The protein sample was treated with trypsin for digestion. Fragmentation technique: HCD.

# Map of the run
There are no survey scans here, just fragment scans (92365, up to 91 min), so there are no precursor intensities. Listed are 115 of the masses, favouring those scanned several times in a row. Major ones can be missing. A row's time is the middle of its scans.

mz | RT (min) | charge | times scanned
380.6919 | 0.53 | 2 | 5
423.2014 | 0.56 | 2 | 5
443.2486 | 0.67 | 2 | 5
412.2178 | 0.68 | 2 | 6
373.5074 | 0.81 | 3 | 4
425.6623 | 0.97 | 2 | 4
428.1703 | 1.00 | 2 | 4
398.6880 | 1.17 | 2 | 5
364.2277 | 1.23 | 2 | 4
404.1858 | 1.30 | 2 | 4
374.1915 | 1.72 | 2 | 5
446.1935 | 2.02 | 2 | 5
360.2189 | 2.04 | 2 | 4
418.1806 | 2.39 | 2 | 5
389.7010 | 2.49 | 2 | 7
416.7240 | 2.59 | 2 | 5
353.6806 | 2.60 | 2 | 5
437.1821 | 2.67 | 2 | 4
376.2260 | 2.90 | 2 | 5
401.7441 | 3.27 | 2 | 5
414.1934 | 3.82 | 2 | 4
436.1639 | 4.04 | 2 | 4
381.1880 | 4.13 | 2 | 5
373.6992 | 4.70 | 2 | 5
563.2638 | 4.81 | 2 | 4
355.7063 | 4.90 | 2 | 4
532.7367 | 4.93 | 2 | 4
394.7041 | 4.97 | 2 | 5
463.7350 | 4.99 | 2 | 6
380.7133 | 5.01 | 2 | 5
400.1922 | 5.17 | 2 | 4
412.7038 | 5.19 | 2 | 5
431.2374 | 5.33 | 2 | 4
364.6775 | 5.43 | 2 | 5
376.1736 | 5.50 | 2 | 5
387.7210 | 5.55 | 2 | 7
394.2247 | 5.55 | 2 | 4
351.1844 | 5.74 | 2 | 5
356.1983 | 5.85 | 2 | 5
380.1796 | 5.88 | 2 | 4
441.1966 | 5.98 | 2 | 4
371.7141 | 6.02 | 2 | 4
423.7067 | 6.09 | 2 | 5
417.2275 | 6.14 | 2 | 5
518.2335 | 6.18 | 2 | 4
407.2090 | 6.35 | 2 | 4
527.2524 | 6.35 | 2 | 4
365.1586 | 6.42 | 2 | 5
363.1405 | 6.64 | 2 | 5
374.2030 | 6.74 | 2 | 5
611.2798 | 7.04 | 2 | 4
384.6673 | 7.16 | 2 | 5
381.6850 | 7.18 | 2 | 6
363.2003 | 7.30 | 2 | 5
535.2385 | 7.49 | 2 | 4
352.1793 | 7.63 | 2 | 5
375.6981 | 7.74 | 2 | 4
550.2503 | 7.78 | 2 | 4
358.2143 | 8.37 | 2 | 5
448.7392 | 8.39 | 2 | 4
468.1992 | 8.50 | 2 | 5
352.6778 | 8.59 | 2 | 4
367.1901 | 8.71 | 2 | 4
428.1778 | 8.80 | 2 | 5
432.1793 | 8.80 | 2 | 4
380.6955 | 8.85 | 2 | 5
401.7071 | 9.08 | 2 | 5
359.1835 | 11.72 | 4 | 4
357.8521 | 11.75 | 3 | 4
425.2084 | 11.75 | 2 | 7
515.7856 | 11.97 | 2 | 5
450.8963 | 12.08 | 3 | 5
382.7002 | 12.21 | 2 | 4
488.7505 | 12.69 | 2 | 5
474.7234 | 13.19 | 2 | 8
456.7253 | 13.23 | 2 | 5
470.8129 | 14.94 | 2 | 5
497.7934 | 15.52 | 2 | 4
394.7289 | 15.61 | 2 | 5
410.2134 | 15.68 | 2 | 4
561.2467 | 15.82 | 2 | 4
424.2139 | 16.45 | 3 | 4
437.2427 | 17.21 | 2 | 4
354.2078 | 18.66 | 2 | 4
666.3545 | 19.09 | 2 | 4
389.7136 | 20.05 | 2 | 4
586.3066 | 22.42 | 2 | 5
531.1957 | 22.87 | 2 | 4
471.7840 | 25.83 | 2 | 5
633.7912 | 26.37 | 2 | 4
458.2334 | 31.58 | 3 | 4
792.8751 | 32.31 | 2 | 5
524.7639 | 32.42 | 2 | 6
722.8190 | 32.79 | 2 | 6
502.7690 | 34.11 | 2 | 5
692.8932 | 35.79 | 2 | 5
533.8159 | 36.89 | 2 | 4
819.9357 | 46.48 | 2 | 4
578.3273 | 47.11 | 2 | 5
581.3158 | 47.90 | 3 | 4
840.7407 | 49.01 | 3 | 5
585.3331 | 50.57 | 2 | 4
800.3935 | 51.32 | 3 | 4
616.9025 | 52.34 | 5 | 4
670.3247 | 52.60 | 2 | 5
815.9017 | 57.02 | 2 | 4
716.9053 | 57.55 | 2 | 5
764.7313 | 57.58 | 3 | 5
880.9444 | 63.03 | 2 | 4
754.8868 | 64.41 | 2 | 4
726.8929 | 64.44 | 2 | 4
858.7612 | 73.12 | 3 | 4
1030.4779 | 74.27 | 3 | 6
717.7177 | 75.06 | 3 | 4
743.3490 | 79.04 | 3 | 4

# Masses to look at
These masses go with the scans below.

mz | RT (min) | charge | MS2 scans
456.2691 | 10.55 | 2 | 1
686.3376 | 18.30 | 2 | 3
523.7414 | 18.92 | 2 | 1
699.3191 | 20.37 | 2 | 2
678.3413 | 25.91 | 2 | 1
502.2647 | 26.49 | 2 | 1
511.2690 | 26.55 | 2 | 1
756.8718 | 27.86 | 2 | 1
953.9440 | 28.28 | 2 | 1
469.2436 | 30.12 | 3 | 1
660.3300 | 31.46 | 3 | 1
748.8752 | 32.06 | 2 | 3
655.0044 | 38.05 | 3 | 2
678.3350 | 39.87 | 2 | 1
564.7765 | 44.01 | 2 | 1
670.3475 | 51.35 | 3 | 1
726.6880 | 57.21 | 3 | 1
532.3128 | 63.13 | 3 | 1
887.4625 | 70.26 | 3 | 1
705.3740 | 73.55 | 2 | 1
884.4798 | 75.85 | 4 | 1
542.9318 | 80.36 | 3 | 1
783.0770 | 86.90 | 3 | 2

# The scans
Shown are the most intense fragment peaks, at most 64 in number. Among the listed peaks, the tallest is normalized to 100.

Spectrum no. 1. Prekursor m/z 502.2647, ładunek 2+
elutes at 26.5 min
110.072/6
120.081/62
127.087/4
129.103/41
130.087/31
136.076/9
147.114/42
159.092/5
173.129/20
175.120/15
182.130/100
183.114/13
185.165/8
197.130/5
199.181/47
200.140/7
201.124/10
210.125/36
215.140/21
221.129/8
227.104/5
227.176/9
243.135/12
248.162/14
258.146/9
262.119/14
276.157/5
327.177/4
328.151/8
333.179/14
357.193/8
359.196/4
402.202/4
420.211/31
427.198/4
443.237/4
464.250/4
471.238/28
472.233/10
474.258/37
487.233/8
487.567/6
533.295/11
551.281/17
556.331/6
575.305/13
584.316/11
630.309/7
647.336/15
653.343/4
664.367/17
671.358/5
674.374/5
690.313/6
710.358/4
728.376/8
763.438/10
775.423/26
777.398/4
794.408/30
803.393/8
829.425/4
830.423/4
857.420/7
Matched peaks: -
Suggested sequence: not identified

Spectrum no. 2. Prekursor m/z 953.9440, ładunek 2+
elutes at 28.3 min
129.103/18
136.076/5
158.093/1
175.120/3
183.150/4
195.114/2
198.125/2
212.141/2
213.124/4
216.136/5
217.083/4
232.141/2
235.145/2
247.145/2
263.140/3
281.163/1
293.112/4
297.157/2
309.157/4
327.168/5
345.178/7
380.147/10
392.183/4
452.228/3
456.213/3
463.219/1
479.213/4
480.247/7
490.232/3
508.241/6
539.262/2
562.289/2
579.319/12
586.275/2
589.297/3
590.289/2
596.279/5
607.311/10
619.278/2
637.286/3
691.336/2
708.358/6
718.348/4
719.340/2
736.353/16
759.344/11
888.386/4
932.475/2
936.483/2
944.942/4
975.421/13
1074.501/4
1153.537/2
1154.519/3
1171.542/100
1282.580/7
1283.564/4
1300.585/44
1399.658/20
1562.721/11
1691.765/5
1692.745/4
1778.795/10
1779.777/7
Matched peaks: 175.120 is y1, 232.141 is y2, 452.228 is y4, 539.262 is y5, 596.279 is y6, 759.344 is y7, 888.386 is y8, 975.421 is y9, 1074.501 is y10, 1171.542 is y11, 586.275 is y11²⁺, 1300.585 is y12, 1399.658 is y13, 1562.721 is y14, 1691.765 is y15, 1778.795 is y16, 216.136 is b2, 345.178 is b3, 508.241 is b4, 607.311 is b5, 736.353 is b6, 932.475 is b8, 158.093 is y1-NH3, 479.213 is y9-H2O²⁺, 1153.537 is y11-H2O, 1154.519 is y11-NH3, 1282.580 is y12-H2O, 1283.564 is y12-NH3, 198.125 is b2-H2O, 327.168 is b3-H2O, 490.232 is b4-H2O, 589.297 is b5-H2O, 590.289 is b5-NH3, 718.348 is b6-H2O, 719.340 is b13-H2O²⁺, 480.247 is a4, 579.319 is a5, 708.358 is a6, 944.942 is prec-H2O²⁺, 217.083 is int(SE), 235.145 is int(YV-CO), 263.140 is int(YV), 293.112 is int(EY), 380.147 is int(SEY), 392.183 is int(EYV), 136.076 is immonium Y
Suggested sequence: KSEYVEPVSEYGSGYGR [confident, 99%]

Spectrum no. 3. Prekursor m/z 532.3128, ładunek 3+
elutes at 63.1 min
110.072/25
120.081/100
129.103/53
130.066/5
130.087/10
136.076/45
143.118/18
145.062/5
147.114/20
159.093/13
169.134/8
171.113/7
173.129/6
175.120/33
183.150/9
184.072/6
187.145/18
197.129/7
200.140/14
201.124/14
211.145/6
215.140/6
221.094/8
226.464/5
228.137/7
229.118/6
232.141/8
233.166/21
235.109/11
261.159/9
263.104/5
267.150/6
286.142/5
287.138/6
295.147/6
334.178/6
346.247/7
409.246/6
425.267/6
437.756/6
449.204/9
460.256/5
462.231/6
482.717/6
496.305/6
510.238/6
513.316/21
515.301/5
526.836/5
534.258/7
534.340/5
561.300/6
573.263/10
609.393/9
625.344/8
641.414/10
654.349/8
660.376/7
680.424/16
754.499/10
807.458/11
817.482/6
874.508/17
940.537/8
Matched peaks: 175.120 is y1, 232.141 is y2, 513.316 is y5, 641.414 is y6, 754.499 is y7, 526.836 is y10²⁺, 145.062 is b2, 184.072 is b3-H2O
Suggested sequence: GSGLDIANLLKPALGR [fairly confident, 90%]

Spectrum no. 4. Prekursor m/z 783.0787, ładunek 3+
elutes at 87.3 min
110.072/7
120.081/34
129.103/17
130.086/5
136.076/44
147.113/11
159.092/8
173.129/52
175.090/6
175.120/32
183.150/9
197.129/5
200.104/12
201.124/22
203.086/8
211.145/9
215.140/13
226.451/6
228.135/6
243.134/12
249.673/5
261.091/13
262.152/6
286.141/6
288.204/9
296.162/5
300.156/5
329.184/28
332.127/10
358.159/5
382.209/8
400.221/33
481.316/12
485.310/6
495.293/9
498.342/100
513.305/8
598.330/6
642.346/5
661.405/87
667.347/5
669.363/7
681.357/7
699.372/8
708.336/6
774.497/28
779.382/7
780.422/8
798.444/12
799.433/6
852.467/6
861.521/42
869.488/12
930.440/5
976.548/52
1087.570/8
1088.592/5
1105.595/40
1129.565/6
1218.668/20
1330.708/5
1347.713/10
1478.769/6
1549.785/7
Matched peaks: 175.120 is y1, 288.204 is y2, 498.342 is y4, 249.673 is y4²⁺, 661.405 is y5, 774.497 is y6, 861.521 is y7, 976.548 is y8, 1105.595 is y9, 1218.668 is y10, 1347.713 is y11, 1478.769 is y12, 1549.785 is y13, 201.124 is b2, 329.184 is b3, 400.221 is b4, 513.305 is b5, 642.346 is b6, 699.372 is b7, 798.444 is b8, 869.488 is b9, 1129.565 is b11, 481.316 is y4-NH3, 1087.570 is y9-H2O, 1330.708 is y11-NH3, 382.209 is b4-H2O, 495.293 is b5-H2O, 681.357 is b7-H2O, 780.422 is b8-H2O, 173.129 is a2, 485.310 is a5, 175.090 is int(AM-CO), 183.150 is int(PL-CO), 200.104 is int(QA), 203.086 is int(AM), 211.145 is int(PL), 215.140 is int(LE-CO), 228.135 is int(GVA), 243.134 is int(LE), 261.091 is int(ME), 286.141 is int(EGV), 300.156 is int(LEG), 332.127 is int(AME), 358.159 is int(LED), 136.076 is immonium Y
Suggested sequence: SIQALEGVAMELEDSLYPLLR [fairly confident, 85%]; else SLQALEGVAMELEDSLYPLLR [doubtful, 15%]

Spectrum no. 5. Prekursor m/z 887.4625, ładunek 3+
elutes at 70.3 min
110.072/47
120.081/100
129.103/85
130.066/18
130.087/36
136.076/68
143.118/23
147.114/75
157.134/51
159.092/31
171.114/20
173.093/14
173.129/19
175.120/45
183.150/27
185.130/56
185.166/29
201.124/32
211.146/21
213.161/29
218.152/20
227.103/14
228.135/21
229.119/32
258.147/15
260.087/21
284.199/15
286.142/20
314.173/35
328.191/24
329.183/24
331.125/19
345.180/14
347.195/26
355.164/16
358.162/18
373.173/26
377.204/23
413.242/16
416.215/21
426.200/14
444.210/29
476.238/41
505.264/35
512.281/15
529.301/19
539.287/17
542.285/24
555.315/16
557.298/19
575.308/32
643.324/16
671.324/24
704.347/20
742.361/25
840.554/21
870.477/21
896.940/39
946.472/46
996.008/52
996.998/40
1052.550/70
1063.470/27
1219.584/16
Matched peaks: 147.114 is y1, 377.204 is y3, 505.264 is y5, 896.940 is y16²⁺, 946.472 is y17²⁺, 996.008 is y18²⁺, 1052.550 is y19²⁺, 185.130 is b2, 444.210 is b5, 557.298 is b6, 129.103 is y1-H2O, 130.087 is y1-NH3, 258.147 is y2-H2O, 130.066 is y2-NH3²⁺, 426.200 is b5-H2O, 539.287 is b6-H2O, 157.134 is a2, 416.215 is a5, 529.301 is a6, 260.087 is int(SDG), 284.199 is int(GII), 286.142 is int(DGI), 331.125 is int(ASDG), 373.173 is int(SDGI)
Suggested sequence: IASDGIIVVSM(+15.99)EILRPQSTD(+14.02)GATEK [doubtful, 20%]; else IASDGIIVVSM(+15.99)E(+14.02)ILRPQSTDGATEK [doubtful, 10%]; else IASDGIIVVSM(+15.99)EILR(+14.02)PQSTDGATEK [doubtful, 5%]

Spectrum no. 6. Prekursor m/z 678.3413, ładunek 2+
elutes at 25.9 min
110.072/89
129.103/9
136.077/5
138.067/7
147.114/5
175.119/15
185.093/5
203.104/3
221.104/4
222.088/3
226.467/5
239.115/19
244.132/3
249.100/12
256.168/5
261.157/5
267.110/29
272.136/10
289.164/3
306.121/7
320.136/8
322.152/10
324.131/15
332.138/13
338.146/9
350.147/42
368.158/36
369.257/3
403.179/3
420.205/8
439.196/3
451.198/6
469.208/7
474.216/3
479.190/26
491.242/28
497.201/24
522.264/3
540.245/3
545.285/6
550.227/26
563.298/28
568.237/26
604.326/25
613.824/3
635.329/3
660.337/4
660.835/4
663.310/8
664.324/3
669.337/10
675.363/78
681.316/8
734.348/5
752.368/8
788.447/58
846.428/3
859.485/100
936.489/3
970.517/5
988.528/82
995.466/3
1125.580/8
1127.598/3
Matched peaks: 175.119 is y1, 289.164 is y2, 420.205 is y3, 491.242 is y4, 604.326 is y5, 675.363 is y6, 788.447 is y7, 859.485 is y8, 988.528 is y9, 1125.580 is y10, 563.298 is y10²⁺, 613.824 is y11²⁺, 368.158 is b3, 497.201 is b4, 568.237 is b5, 681.316 is b6, 752.368 is b7, 936.489 is b9, 272.136 is y2-NH3, 403.179 is y3-NH3, 474.216 is y4-NH3, 970.517 is y9-H2O, 350.147 is b3-H2O, 479.190 is b4-H2O, 550.227 is b5-H2O, 663.310 is b6-H2O, 734.348 is b7-H2O, 203.104 is a2, 469.208 is a4, 540.245 is a5, 669.337 is prec-H2O²⁺, 221.104 is int(TH-H2O), 239.115 is int(TH), 249.100 is int(HE-H2O), 256.168 is int(AIA), 267.110 is int(HE), 320.136 is int(HEA-H2O), 338.146 is int(HEA), 439.196 is int(THEA), 110.072 is immonium H
Suggested sequence: ETHEAIAIAMNR [confident, 99%]

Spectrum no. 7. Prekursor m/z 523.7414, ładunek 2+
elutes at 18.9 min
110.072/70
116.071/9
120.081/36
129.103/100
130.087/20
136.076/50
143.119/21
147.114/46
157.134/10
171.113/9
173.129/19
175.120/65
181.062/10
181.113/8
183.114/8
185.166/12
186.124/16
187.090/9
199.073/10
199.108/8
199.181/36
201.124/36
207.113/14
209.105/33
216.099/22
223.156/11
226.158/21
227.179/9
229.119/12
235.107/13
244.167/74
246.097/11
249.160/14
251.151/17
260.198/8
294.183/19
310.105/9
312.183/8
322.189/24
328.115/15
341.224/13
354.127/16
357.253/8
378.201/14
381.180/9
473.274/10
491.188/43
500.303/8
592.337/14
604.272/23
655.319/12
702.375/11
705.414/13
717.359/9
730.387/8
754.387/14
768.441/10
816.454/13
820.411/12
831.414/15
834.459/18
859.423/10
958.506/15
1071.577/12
Matched peaks: -
Suggested sequence: none found

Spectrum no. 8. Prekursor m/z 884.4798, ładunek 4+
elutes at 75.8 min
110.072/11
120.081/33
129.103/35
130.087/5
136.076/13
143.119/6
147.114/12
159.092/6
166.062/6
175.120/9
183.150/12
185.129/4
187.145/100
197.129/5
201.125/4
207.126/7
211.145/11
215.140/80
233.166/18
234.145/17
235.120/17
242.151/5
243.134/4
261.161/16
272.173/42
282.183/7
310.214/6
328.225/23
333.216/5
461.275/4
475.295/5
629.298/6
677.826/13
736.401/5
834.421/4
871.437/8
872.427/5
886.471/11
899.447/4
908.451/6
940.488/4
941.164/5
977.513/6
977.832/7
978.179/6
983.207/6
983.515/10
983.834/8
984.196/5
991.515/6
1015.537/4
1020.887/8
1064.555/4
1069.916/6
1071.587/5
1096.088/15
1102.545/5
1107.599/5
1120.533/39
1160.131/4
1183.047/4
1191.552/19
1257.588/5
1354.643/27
Matched peaks: 147.114 is y1, 234.145 is y2, 333.216 is y3, 461.275 is y5, 736.401 is y7, 908.451 is y9, 1120.533 is y11, 1257.588 is y12, 629.298 is y12²⁺, 1354.643 is y13, 677.826 is y13²⁺, 834.421 is y16²⁺, 1096.088 is y21²⁺, 1160.131 is y22²⁺, 940.488 is y27³⁺, 1020.887 is y29³⁺, 1107.599 is y31³⁺, 215.140 is b2, 328.225 is b3, 475.295 is b4, 129.103 is y1-H2O, 130.087 is y1-NH3, 197.129 is b2-H2O, 310.214 is b3-H2O, 187.145 is a2, 183.150 is int(PL-CO), 185.129 is int(LA), 201.125 is int(LS), 207.126 is int(PH-CO), 211.145 is int(PL), 233.166 is int(LF-CO), 235.120 is int(PH), 242.151 is int(LQ), 243.134 is int(IE), 261.161 is int(LF), 282.183 is int(PLA), 110.072 is immonium H, 120.081 is immonium F
Suggested sequence: TLLFLQDNGTLKPLAIELSLPHPDGDQFGAVSK [confident, 99%]

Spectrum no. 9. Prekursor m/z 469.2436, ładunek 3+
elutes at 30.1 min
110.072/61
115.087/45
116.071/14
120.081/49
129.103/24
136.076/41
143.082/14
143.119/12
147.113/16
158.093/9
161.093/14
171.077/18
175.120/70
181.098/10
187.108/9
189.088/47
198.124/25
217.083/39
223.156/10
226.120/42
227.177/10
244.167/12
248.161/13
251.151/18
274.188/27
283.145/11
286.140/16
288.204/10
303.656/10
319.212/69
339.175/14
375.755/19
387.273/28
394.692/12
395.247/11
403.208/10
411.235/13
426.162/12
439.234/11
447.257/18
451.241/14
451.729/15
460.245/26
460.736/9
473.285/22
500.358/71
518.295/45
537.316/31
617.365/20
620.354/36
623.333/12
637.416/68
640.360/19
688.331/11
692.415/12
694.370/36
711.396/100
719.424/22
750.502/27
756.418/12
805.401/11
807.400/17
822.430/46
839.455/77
Matched peaks: 147.113 is y1, 248.161 is y2, 447.257 is y4, 518.295 is y5, 617.365 is y6, 217.083 is b2, 129.103 is y1-H2O, 116.071 is y2-NH3²⁺, 189.088 is a2
Suggested sequence: ESGSTIDVVAAQTK [fairly confident, 90%]
Probably co-isolated: STLHLVLR (2+), giving 175.120 is y1, 288.204 is y2, 387.273 is y3, 439.234 is b4, 500.358 is y4, 637.416 is y5, 750.502 is y6

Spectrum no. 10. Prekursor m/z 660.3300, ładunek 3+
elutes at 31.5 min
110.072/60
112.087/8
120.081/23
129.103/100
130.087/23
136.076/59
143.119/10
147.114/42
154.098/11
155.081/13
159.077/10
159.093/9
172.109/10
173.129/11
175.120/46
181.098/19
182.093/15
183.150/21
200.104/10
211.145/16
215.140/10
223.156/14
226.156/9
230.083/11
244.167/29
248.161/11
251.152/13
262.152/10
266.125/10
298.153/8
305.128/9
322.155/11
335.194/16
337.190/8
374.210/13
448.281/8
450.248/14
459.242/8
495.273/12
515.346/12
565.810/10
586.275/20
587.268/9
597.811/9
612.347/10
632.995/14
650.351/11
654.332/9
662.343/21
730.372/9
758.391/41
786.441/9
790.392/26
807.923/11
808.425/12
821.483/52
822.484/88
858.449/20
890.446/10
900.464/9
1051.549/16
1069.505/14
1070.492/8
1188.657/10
Matched peaks: 175.120 is y1, 322.155 is y2, 597.811 is y10²⁺, 790.392 is y14²⁺, 890.446 is y16²⁺, 200.104 is b2, 305.128 is y2-NH3, 565.810 is y10-CH4SO²⁺, 758.391 is y14-CH4SO²⁺, 858.449 is y16-CH4SO²⁺, 182.093 is b2-H2O, 172.109 is a2, 654.332 is prec-H2O³⁺, 112.087 is immonium R-NH3, 120.081 is immonium F
Suggested sequence: QATVGNVDTSRPGIFNM(+15.99)R [fairly confident, 90%]

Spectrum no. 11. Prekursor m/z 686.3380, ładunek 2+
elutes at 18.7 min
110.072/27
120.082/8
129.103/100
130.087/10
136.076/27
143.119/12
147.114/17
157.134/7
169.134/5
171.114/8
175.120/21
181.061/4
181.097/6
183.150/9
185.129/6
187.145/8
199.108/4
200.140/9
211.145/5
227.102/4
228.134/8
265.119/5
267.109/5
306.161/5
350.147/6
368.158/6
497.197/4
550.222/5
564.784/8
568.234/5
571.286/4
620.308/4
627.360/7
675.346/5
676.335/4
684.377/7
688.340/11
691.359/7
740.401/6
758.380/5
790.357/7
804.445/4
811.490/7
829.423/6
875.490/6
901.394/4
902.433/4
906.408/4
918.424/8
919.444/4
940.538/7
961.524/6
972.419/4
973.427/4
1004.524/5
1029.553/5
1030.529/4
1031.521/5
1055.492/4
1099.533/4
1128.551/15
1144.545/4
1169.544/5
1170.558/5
Relative to scan 6, this peptide measures about 15.99 Da heavier. The peaks in common include that scan's b3, b4, b5 and y1. Moved by the same mass: that scan's y5 to 620.308, y6 to 691.359, y7 to 804.445, y8 to 875.490, y9 to 1004.524.
Matched peaks: 175.120 is y1, 620.308 is y5, 691.359 is y6, 804.445 is y7, 875.490 is y8, 1004.524 is y9, 571.286 is y10²⁺, 368.158 is b3, 497.197 is b4, 568.234 is b5, 627.360 is y6-CH4SO, 350.147 is b3-H2O, 550.222 is b5-H2O, 110.072 is immonium H
Suggested sequence: ETHEAIAIAM(+15.99)NR [confident, 99%]

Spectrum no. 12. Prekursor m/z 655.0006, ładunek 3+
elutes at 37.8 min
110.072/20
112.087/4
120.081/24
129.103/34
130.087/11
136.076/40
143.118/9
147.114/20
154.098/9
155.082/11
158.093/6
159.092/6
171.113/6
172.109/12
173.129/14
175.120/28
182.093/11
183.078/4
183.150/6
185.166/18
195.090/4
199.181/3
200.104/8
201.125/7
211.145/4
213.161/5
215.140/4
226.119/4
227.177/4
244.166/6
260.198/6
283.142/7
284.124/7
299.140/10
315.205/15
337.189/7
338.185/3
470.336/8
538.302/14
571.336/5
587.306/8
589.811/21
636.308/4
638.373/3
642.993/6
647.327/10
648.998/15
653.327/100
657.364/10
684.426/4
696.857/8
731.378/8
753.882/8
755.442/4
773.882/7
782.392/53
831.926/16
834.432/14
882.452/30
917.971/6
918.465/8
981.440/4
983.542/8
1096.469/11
Relative to scan 10, this peptide measures about 15.99 Da lighter. Shared peaks include scan 10's b2 and y1. Moved by the same mass, divided by the ion's charge: scan 10's y10²⁺ to 589.811, y14²⁺ to 782.392, y16²⁺ to 882.452.
Matched peaks: 175.120 is y1, 834.432 is y7, 589.811 is y10²⁺, 647.327 is y11²⁺, 696.857 is y12²⁺, 753.882 is y13²⁺, 782.392 is y14²⁺, 831.926 is y15²⁺, 882.452 is y16²⁺, 917.971 is y17²⁺, 200.104 is b2, 158.093 is y1-NH3, 773.882 is y14-NH3²⁺, 182.093 is b2-H2O, 183.078 is b2-NH3, 283.142 is b3-H2O, 284.124 is b3-NH3, 653.327 is b7-NH3, 172.109 is a2, 648.998 is prec-H2O³⁺, 143.118 is int(GI-CO), 155.082 is int(PG), 171.113 is int(GI), 173.129 is int(TV-CO), 201.125 is int(TV), 112.087 is immonium R-NH3, 120.081 is immonium F, 918.465 is y17²⁺ 13C
Suggested sequence: QATVGNVDTSRPGIFNMR [confident, 99%]

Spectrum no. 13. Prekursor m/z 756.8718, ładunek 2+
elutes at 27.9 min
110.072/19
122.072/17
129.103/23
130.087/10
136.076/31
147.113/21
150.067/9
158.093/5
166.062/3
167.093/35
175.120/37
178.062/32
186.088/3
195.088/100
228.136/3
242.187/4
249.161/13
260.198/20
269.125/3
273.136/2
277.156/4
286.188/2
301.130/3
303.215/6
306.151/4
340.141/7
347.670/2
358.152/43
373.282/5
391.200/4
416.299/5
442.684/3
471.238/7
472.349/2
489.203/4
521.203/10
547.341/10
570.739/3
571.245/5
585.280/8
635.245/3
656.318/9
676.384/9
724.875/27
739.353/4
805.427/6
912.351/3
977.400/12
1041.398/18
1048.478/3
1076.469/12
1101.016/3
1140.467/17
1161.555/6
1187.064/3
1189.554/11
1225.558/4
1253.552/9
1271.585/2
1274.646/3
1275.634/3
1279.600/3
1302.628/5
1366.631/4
Matched peaks: 147.113 is y1, 260.198 is y2, 373.282 is y3, 472.349 is y4, 635.245 is b5, 912.351 is b8, 1041.398 is b9, 521.203 is b9²⁺, 1140.467 is b10, 570.739 is b10²⁺, 1253.552 is b11, 1366.631 is b12, 129.103 is y1-H2O, 130.087 is y1-NH3, 242.187 is y2-H2O, 977.400 is b9-CH4SO, 1076.469 is b10-CH4SO, 1189.554 is b11-CH4SO, 1302.628 is b12-CH4SO, 1225.558 is a11, 724.875 is prec-CH4SO²⁺, 136.076 is immonium Y
Suggested sequence: SM(+15.99)REDGGYEVILK [confident, 99%]

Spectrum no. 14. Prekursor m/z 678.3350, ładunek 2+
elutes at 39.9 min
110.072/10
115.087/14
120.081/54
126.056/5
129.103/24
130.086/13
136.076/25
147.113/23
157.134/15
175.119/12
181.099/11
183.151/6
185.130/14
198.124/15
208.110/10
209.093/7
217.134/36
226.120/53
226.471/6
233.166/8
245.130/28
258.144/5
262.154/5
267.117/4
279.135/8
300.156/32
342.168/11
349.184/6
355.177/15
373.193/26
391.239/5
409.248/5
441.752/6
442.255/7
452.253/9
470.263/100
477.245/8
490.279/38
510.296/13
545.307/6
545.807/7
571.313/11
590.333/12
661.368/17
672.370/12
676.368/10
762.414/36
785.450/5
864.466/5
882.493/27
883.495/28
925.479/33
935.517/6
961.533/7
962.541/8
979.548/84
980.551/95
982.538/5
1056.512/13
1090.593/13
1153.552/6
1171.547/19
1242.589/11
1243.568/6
Matched peaks: 175.119 is y1, 262.154 is y2, 349.184 is y3, 477.245 is y4, 590.333 is y5, 661.368 is y6, 762.414 is y7, 925.479 is y8, 1056.512 is y9, 1171.547 is y10, 1242.589 is y11, 185.130 is b2, 300.156 is b3, 245.130 is y2-NH3, 373.193 is y7-NH3²⁺, 1153.552 is y10-H2O, 157.134 is a2, 136.076 is immonium Y
Suggested sequence: LADMYTALQSSR [confident, 99%]

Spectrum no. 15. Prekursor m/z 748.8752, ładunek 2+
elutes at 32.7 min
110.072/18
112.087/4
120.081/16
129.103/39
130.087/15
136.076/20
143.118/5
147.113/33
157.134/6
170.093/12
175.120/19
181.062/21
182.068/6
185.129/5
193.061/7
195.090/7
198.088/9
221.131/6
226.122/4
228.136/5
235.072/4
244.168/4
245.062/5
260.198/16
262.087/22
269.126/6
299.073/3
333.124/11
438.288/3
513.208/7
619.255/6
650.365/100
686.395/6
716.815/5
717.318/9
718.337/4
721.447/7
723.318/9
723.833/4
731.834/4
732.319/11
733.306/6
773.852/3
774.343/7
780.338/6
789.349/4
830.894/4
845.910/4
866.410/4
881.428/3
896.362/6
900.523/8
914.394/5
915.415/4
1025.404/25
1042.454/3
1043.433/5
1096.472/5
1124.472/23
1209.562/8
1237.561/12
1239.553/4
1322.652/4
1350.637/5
Against scan 13, the neutral mass is about 15.99 Da lighter. Shared peaks include scan 13's y1 and y2. Moved by the same mass, divided by the ion's charge: that scan's b5 to 619.255, b8 to 896.362, b9 to 1025.404, b9²⁺ to 513.208, b10 to 1124.472.
Matched peaks: 147.113 is y1, 260.198 is y2, 619.255 is b5, 733.306 is b7, 896.362 is b8, 1025.404 is b9, 513.208 is b9²⁺, 1124.472 is b10, 1237.561 is b11, 1350.637 is b12, 129.103 is y1-H2O, 130.087 is y1-NH3, 1096.472 is a10, 1209.562 is a11, 1322.652 is a12, 112.087 is immonium R-NH3, 136.076 is immonium Y
Suggested sequence: SMREDGGYEVILK [confident, 99%]

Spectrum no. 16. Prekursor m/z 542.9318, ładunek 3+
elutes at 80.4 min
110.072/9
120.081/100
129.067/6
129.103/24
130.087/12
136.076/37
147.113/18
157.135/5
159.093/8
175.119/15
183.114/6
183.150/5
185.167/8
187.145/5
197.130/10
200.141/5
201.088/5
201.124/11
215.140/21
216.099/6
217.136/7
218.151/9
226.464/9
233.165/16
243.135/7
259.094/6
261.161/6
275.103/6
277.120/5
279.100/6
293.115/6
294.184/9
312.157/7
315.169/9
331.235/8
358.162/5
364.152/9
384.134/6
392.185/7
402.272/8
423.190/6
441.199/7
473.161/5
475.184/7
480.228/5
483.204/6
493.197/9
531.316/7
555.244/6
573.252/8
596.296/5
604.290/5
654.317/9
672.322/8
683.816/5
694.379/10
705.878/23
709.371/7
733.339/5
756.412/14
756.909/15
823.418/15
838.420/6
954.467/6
Matched peaks: 147.113 is y1, 218.151 is y2, 331.235 is y3, 402.272 is y4, 531.316 is y5, 694.379 is y6, 823.418 is y7, 954.467 is y8, 259.094 is b2, 358.162 is b3, 573.252 is b5, 672.322 is b6, 129.103 is y1-H2O, 130.087 is y1-NH3, 200.141 is y2-H2O, 201.124 is y2-NH3, 441.199 is b4-H2O, 555.244 is b5-H2O, 654.317 is b6-H2O, 315.169 is int(VTN), 364.152 is int(YEA), 493.197 is int(EYEA), 136.076 is immonium Y
Suggested sequence: EEVTNVMEYEAIAK as its M+1 isotope [confident, 99%]

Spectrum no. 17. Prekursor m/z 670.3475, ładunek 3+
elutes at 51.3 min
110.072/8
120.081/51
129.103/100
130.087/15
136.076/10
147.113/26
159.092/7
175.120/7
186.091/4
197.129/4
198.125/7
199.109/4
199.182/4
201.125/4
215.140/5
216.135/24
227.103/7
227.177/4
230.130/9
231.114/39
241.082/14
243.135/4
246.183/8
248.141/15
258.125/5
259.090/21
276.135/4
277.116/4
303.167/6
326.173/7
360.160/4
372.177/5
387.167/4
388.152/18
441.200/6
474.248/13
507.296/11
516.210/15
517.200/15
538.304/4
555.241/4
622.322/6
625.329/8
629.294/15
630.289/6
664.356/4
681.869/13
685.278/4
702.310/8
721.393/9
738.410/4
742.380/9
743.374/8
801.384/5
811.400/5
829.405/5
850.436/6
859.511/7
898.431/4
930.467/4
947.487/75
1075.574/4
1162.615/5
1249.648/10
Matched peaks: 147.113 is y1, 246.183 is y2, 197.129 is y3²⁺, 507.296 is y4, 622.322 is y5, 721.393 is y6, 850.436 is y7, 947.487 is y8, 474.248 is y8²⁺, 1075.574 is y9, 1162.615 is y10, 1249.648 is y11, 625.329 is y11²⁺, 681.869 is y12²⁺, 738.410 is y13²⁺, 276.135 is b2, 129.103 is y1-H2O, 130.087 is y1-NH3, 930.467 is y8-NH3, 258.125 is b2-H2O, 387.167 is b3-H2O, 388.152 is b3-NH3, 516.210 is b4-H2O, 517.200 is b4-NH3, 629.294 is b5-H2O, 742.380 is b6-H2O, 829.405 is b7-H2O, 248.141 is a2, 198.125 is int(SK-H2O), 199.109 is int(PE-CO), 199.182 is int(IL-CO), 201.125 is int(LS), 215.140 is int(EI-CO), 216.135 is int(SK), 227.103 is int(PE), 227.177 is int(IL), 243.135 is int(EI), 303.167 is int(SSK), 326.173 is int(PEV), 372.177 is int(EEI), 441.200 is int(PEVD), 555.241 is int(PEVDN), 702.310 is int(PEVDNF), 120.081 is immonium F
Suggested sequence: QFEEILSSKPEVDNFVK [confident, 99%]

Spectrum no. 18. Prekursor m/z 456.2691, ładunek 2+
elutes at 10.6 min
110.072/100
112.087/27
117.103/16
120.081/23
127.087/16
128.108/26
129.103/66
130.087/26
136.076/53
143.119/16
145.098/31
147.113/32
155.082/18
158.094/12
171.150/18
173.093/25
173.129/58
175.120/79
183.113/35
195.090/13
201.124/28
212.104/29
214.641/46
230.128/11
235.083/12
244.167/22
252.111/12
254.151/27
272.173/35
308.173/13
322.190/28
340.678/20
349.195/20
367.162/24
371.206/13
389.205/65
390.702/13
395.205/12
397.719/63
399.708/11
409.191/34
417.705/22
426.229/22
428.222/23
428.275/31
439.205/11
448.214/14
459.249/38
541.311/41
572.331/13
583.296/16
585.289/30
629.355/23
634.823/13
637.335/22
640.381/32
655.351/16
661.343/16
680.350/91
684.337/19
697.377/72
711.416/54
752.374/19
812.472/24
Matched peaks: 147.113 is y1, 371.206 is y3, 428.222 is y4, 541.311 is y5, 640.381 is y6, 711.416 is y7, 812.472 is y8, 201.124 is b2, 129.103 is y1-H2O, 130.087 is y1-NH3, 183.113 is b2-H2O, 254.151 is b3-H2O, 173.129 is a2, 244.167 is a3, 308.173 is int(LGH), 395.205 is int(LGHS), 110.072 is immonium H
Suggested sequence: VTAVLGHSK [confident, 99%]

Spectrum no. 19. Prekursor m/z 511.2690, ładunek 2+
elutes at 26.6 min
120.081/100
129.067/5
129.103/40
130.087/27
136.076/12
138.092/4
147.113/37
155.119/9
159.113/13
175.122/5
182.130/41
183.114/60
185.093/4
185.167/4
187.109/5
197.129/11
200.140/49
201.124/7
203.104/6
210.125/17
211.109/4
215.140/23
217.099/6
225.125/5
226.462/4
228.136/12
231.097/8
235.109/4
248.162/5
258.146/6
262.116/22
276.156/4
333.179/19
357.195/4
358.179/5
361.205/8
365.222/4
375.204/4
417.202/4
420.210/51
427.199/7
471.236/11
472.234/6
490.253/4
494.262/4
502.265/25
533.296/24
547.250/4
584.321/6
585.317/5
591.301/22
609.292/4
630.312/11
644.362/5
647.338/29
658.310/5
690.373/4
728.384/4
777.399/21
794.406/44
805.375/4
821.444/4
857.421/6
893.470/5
Matched peaks: 147.113 is y1, 276.156 is y2, 333.179 is y3, 420.210 is y4, 533.296 is y5, 647.338 is y6, 794.406 is y7, 893.470 is y8, 228.136 is b2, 375.204 is b3, 129.103 is y1-H2O, 130.087 is y1-NH3, 258.146 is y2-H2O, 630.312 is y6-NH3, 210.125 is b2-H2O, 211.109 is b2-NH3, 357.195 is b3-H2O, 358.179 is b3-NH3, 471.236 is b4-H2O, 584.321 is b5-H2O, 857.421 is b8-H2O, 200.140 is a2, 502.265 is prec-H2O²⁺, 183.114 is int(IS-H2O), 201.124 is int(IS), 120.081 is immonium F
Suggested sequence: QVFNISGEK [confident, 99%]

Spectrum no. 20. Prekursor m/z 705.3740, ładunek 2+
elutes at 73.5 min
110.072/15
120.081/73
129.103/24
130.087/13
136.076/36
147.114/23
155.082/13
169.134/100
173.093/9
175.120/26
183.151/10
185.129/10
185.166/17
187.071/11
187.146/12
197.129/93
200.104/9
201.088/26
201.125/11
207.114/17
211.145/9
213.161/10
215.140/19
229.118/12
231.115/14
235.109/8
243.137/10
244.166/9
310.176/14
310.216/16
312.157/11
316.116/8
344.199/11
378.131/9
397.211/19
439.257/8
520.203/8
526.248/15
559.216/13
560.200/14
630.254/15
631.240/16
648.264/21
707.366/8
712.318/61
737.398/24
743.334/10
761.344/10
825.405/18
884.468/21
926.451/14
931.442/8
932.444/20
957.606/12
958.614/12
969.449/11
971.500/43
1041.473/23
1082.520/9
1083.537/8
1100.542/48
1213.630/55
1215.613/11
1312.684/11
Matched peaks: 175.120 is y1, 737.398 is y7, 884.468 is y8, 971.500 is y9, 1100.542 is y10, 1213.630 is y11, 197.129 is b2, 310.216 is b3, 439.257 is b4, 169.134 is a2, 185.166 is int(VI-CO), 187.146 is int(TL-CO), 207.114 is int(SF-CO), 213.161 is int(VI), 215.140 is int(TL), 235.109 is int(SF), 243.137 is int(IE), 120.081 is immonium F
Suggested sequence: PVIESFGFSGTLR [confident, 99%]

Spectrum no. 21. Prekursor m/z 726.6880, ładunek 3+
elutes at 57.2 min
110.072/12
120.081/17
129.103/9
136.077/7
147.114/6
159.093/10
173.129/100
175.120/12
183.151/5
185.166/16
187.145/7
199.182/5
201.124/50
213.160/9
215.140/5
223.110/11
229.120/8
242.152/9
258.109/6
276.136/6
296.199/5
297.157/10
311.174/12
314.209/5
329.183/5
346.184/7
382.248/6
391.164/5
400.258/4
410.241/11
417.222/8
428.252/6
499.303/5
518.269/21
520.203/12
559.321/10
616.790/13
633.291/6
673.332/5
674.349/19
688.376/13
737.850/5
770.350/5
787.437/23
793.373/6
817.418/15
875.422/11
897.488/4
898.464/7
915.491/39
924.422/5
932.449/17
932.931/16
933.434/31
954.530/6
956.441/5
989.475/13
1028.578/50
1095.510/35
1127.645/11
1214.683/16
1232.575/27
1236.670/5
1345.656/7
Matched peaks: 175.120 is y1, 346.184 is y3, 417.222 is y4, 518.269 is y5, 688.376 is y7, 817.418 is y8, 932.449 is y9, 1095.510 is y10, 1232.575 is y11, 616.790 is y11²⁺, 1345.656 is y12, 673.332 is y12²⁺, 737.850 is y13²⁺, 875.422 is y15²⁺, 932.931 is y16²⁺, 989.475 is y17²⁺, 201.124 is b2, 314.209 is b3, 793.373 is y14-NH3²⁺, 924.422 is y16-NH3²⁺, 296.199 is b3-H2O, 173.129 is a2, 187.145 is int(IT-CO), 215.140 is int(IT), 229.120 is int(ID), 258.109 is int(QE), 276.136 is int(FQ), 391.164 is int(DFQ), 520.203 is int(DFQE), 110.072 is immonium H, 120.081 is immonium F, 136.077 is immonium Y, 933.434 is y16²⁺ 13C
Suggested sequence: SLIDFQELHYDEGITAGNR [confident, 99%]

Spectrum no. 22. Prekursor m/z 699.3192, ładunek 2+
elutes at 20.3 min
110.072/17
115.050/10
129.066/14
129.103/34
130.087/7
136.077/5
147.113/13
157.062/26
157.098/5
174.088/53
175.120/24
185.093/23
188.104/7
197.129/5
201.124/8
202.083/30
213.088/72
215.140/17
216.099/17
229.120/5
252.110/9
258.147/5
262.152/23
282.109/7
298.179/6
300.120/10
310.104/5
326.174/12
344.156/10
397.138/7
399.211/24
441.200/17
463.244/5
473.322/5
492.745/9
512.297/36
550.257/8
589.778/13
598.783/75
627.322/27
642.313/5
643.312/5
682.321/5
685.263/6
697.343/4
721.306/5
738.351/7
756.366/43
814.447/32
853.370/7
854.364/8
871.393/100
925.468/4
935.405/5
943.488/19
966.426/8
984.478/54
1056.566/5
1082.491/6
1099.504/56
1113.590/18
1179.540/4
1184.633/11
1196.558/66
Matched peaks: 175.120 is y1, 262.152 is y2, 399.211 is y3, 512.297 is y4, 627.322 is y5, 756.366 is y6, 871.393 is y7, 984.478 is y8, 492.745 is y8²⁺, 1099.504 is y9, 550.257 is y9²⁺, 1196.558 is y10, 598.783 is y10²⁺, 202.083 is b2, 738.351 is y6-H2O, 854.364 is y7-NH3, 1179.540 is y10-NH3, 589.778 is y10-H2O²⁺, 282.109 is b3-NH3, 397.138 is b4-NH3, 174.088 is a2, 157.098 is int(SP-CO), 185.093 is int(SP), 201.124 is int(DI-CO), 213.088 is int(PD), 229.120 is int(DI), 300.120 is int(SPD), 326.174 is int(PDI), 441.200 is int(PDID), 110.072 is immonium H
Suggested sequence: NSPDIDEDLHSR [confident, 99%]

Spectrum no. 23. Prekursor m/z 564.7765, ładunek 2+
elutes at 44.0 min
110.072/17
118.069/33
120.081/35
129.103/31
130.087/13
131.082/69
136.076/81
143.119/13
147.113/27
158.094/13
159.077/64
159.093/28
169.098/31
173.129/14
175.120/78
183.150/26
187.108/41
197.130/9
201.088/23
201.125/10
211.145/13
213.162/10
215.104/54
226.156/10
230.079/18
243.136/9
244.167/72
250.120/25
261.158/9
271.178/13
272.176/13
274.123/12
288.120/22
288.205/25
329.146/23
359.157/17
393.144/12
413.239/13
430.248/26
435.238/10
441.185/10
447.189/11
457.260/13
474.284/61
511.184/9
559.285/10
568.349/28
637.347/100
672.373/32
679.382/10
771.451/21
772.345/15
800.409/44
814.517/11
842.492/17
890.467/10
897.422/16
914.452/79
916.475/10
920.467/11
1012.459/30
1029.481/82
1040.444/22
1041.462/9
Matched peaks: 175.120 is y1, 288.205 is y2, 474.284 is y3, 637.347 is y4, 800.409 is y5, 914.452 is y6, 1029.481 is y7, 215.104 is b2, 329.146 is b3, 158.094 is y1-NH3, 271.178 is y2-NH3, 457.260 is y3-NH3, 897.422 is y6-NH3, 1012.459 is y7-NH3, 187.108 is a2, 230.079 is int(DN), 393.144 is int(DNY), 136.076 is immonium Y, 159.093 is immonium W
Suggested sequence: VDNYYWLR [confident, 99%]
Probably co-isolated: SAEAVLEWPK (2+), giving 147.113 is y1, 159.077 is b2, 244.167 is y2, 288.120 is b3, 359.157 is b4, 430.248 is y3, 559.285 is y4, 672.373 is y5

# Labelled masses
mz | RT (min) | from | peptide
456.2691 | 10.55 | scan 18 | VTAVLGHSK
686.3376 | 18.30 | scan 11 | ETHEAIAIAM(+15.99)NR
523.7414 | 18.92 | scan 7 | unknown
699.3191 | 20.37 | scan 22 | NSPDIDEDLHSR
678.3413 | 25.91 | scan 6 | ETHEAIAIAMNR
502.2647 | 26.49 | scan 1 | unknown
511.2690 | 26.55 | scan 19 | QVFNISGEK
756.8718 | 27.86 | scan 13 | SM(+15.99)REDGGYEVILK
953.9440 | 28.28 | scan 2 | KSEYVEPVSEYGSGYGR
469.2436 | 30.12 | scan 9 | ESGSTIDVVAAQTK
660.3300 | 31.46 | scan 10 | QATVGNVDTSRPGIFNM(+15.99)R
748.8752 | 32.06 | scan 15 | SMREDGGYEVILK
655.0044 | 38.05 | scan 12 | QATVGNVDTSRPGIFNMR
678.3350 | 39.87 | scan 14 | LADMYTALQSSR
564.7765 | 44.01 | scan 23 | VDNYYWLR
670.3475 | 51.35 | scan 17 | QFEEILSSKPEVDNFVK
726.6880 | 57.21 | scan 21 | SLIDFQELHYDEGITAGNR
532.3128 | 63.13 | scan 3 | GSGLDIANLLKPALGR
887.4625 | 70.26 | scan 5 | IASDGIIVVSM(+15.99)EILRPQSTD(+14.02)GATEK (only a guess)
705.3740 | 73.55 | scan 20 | PVIESFGFSGTLR
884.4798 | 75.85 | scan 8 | TLLFLQDNGTLKPLAIELSLPHPDGDQFGAVSK
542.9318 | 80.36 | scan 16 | EEVTNVMEYEAIAK as its M+1 isotope
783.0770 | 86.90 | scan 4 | SIQALEGVAMELEDSLYPLLR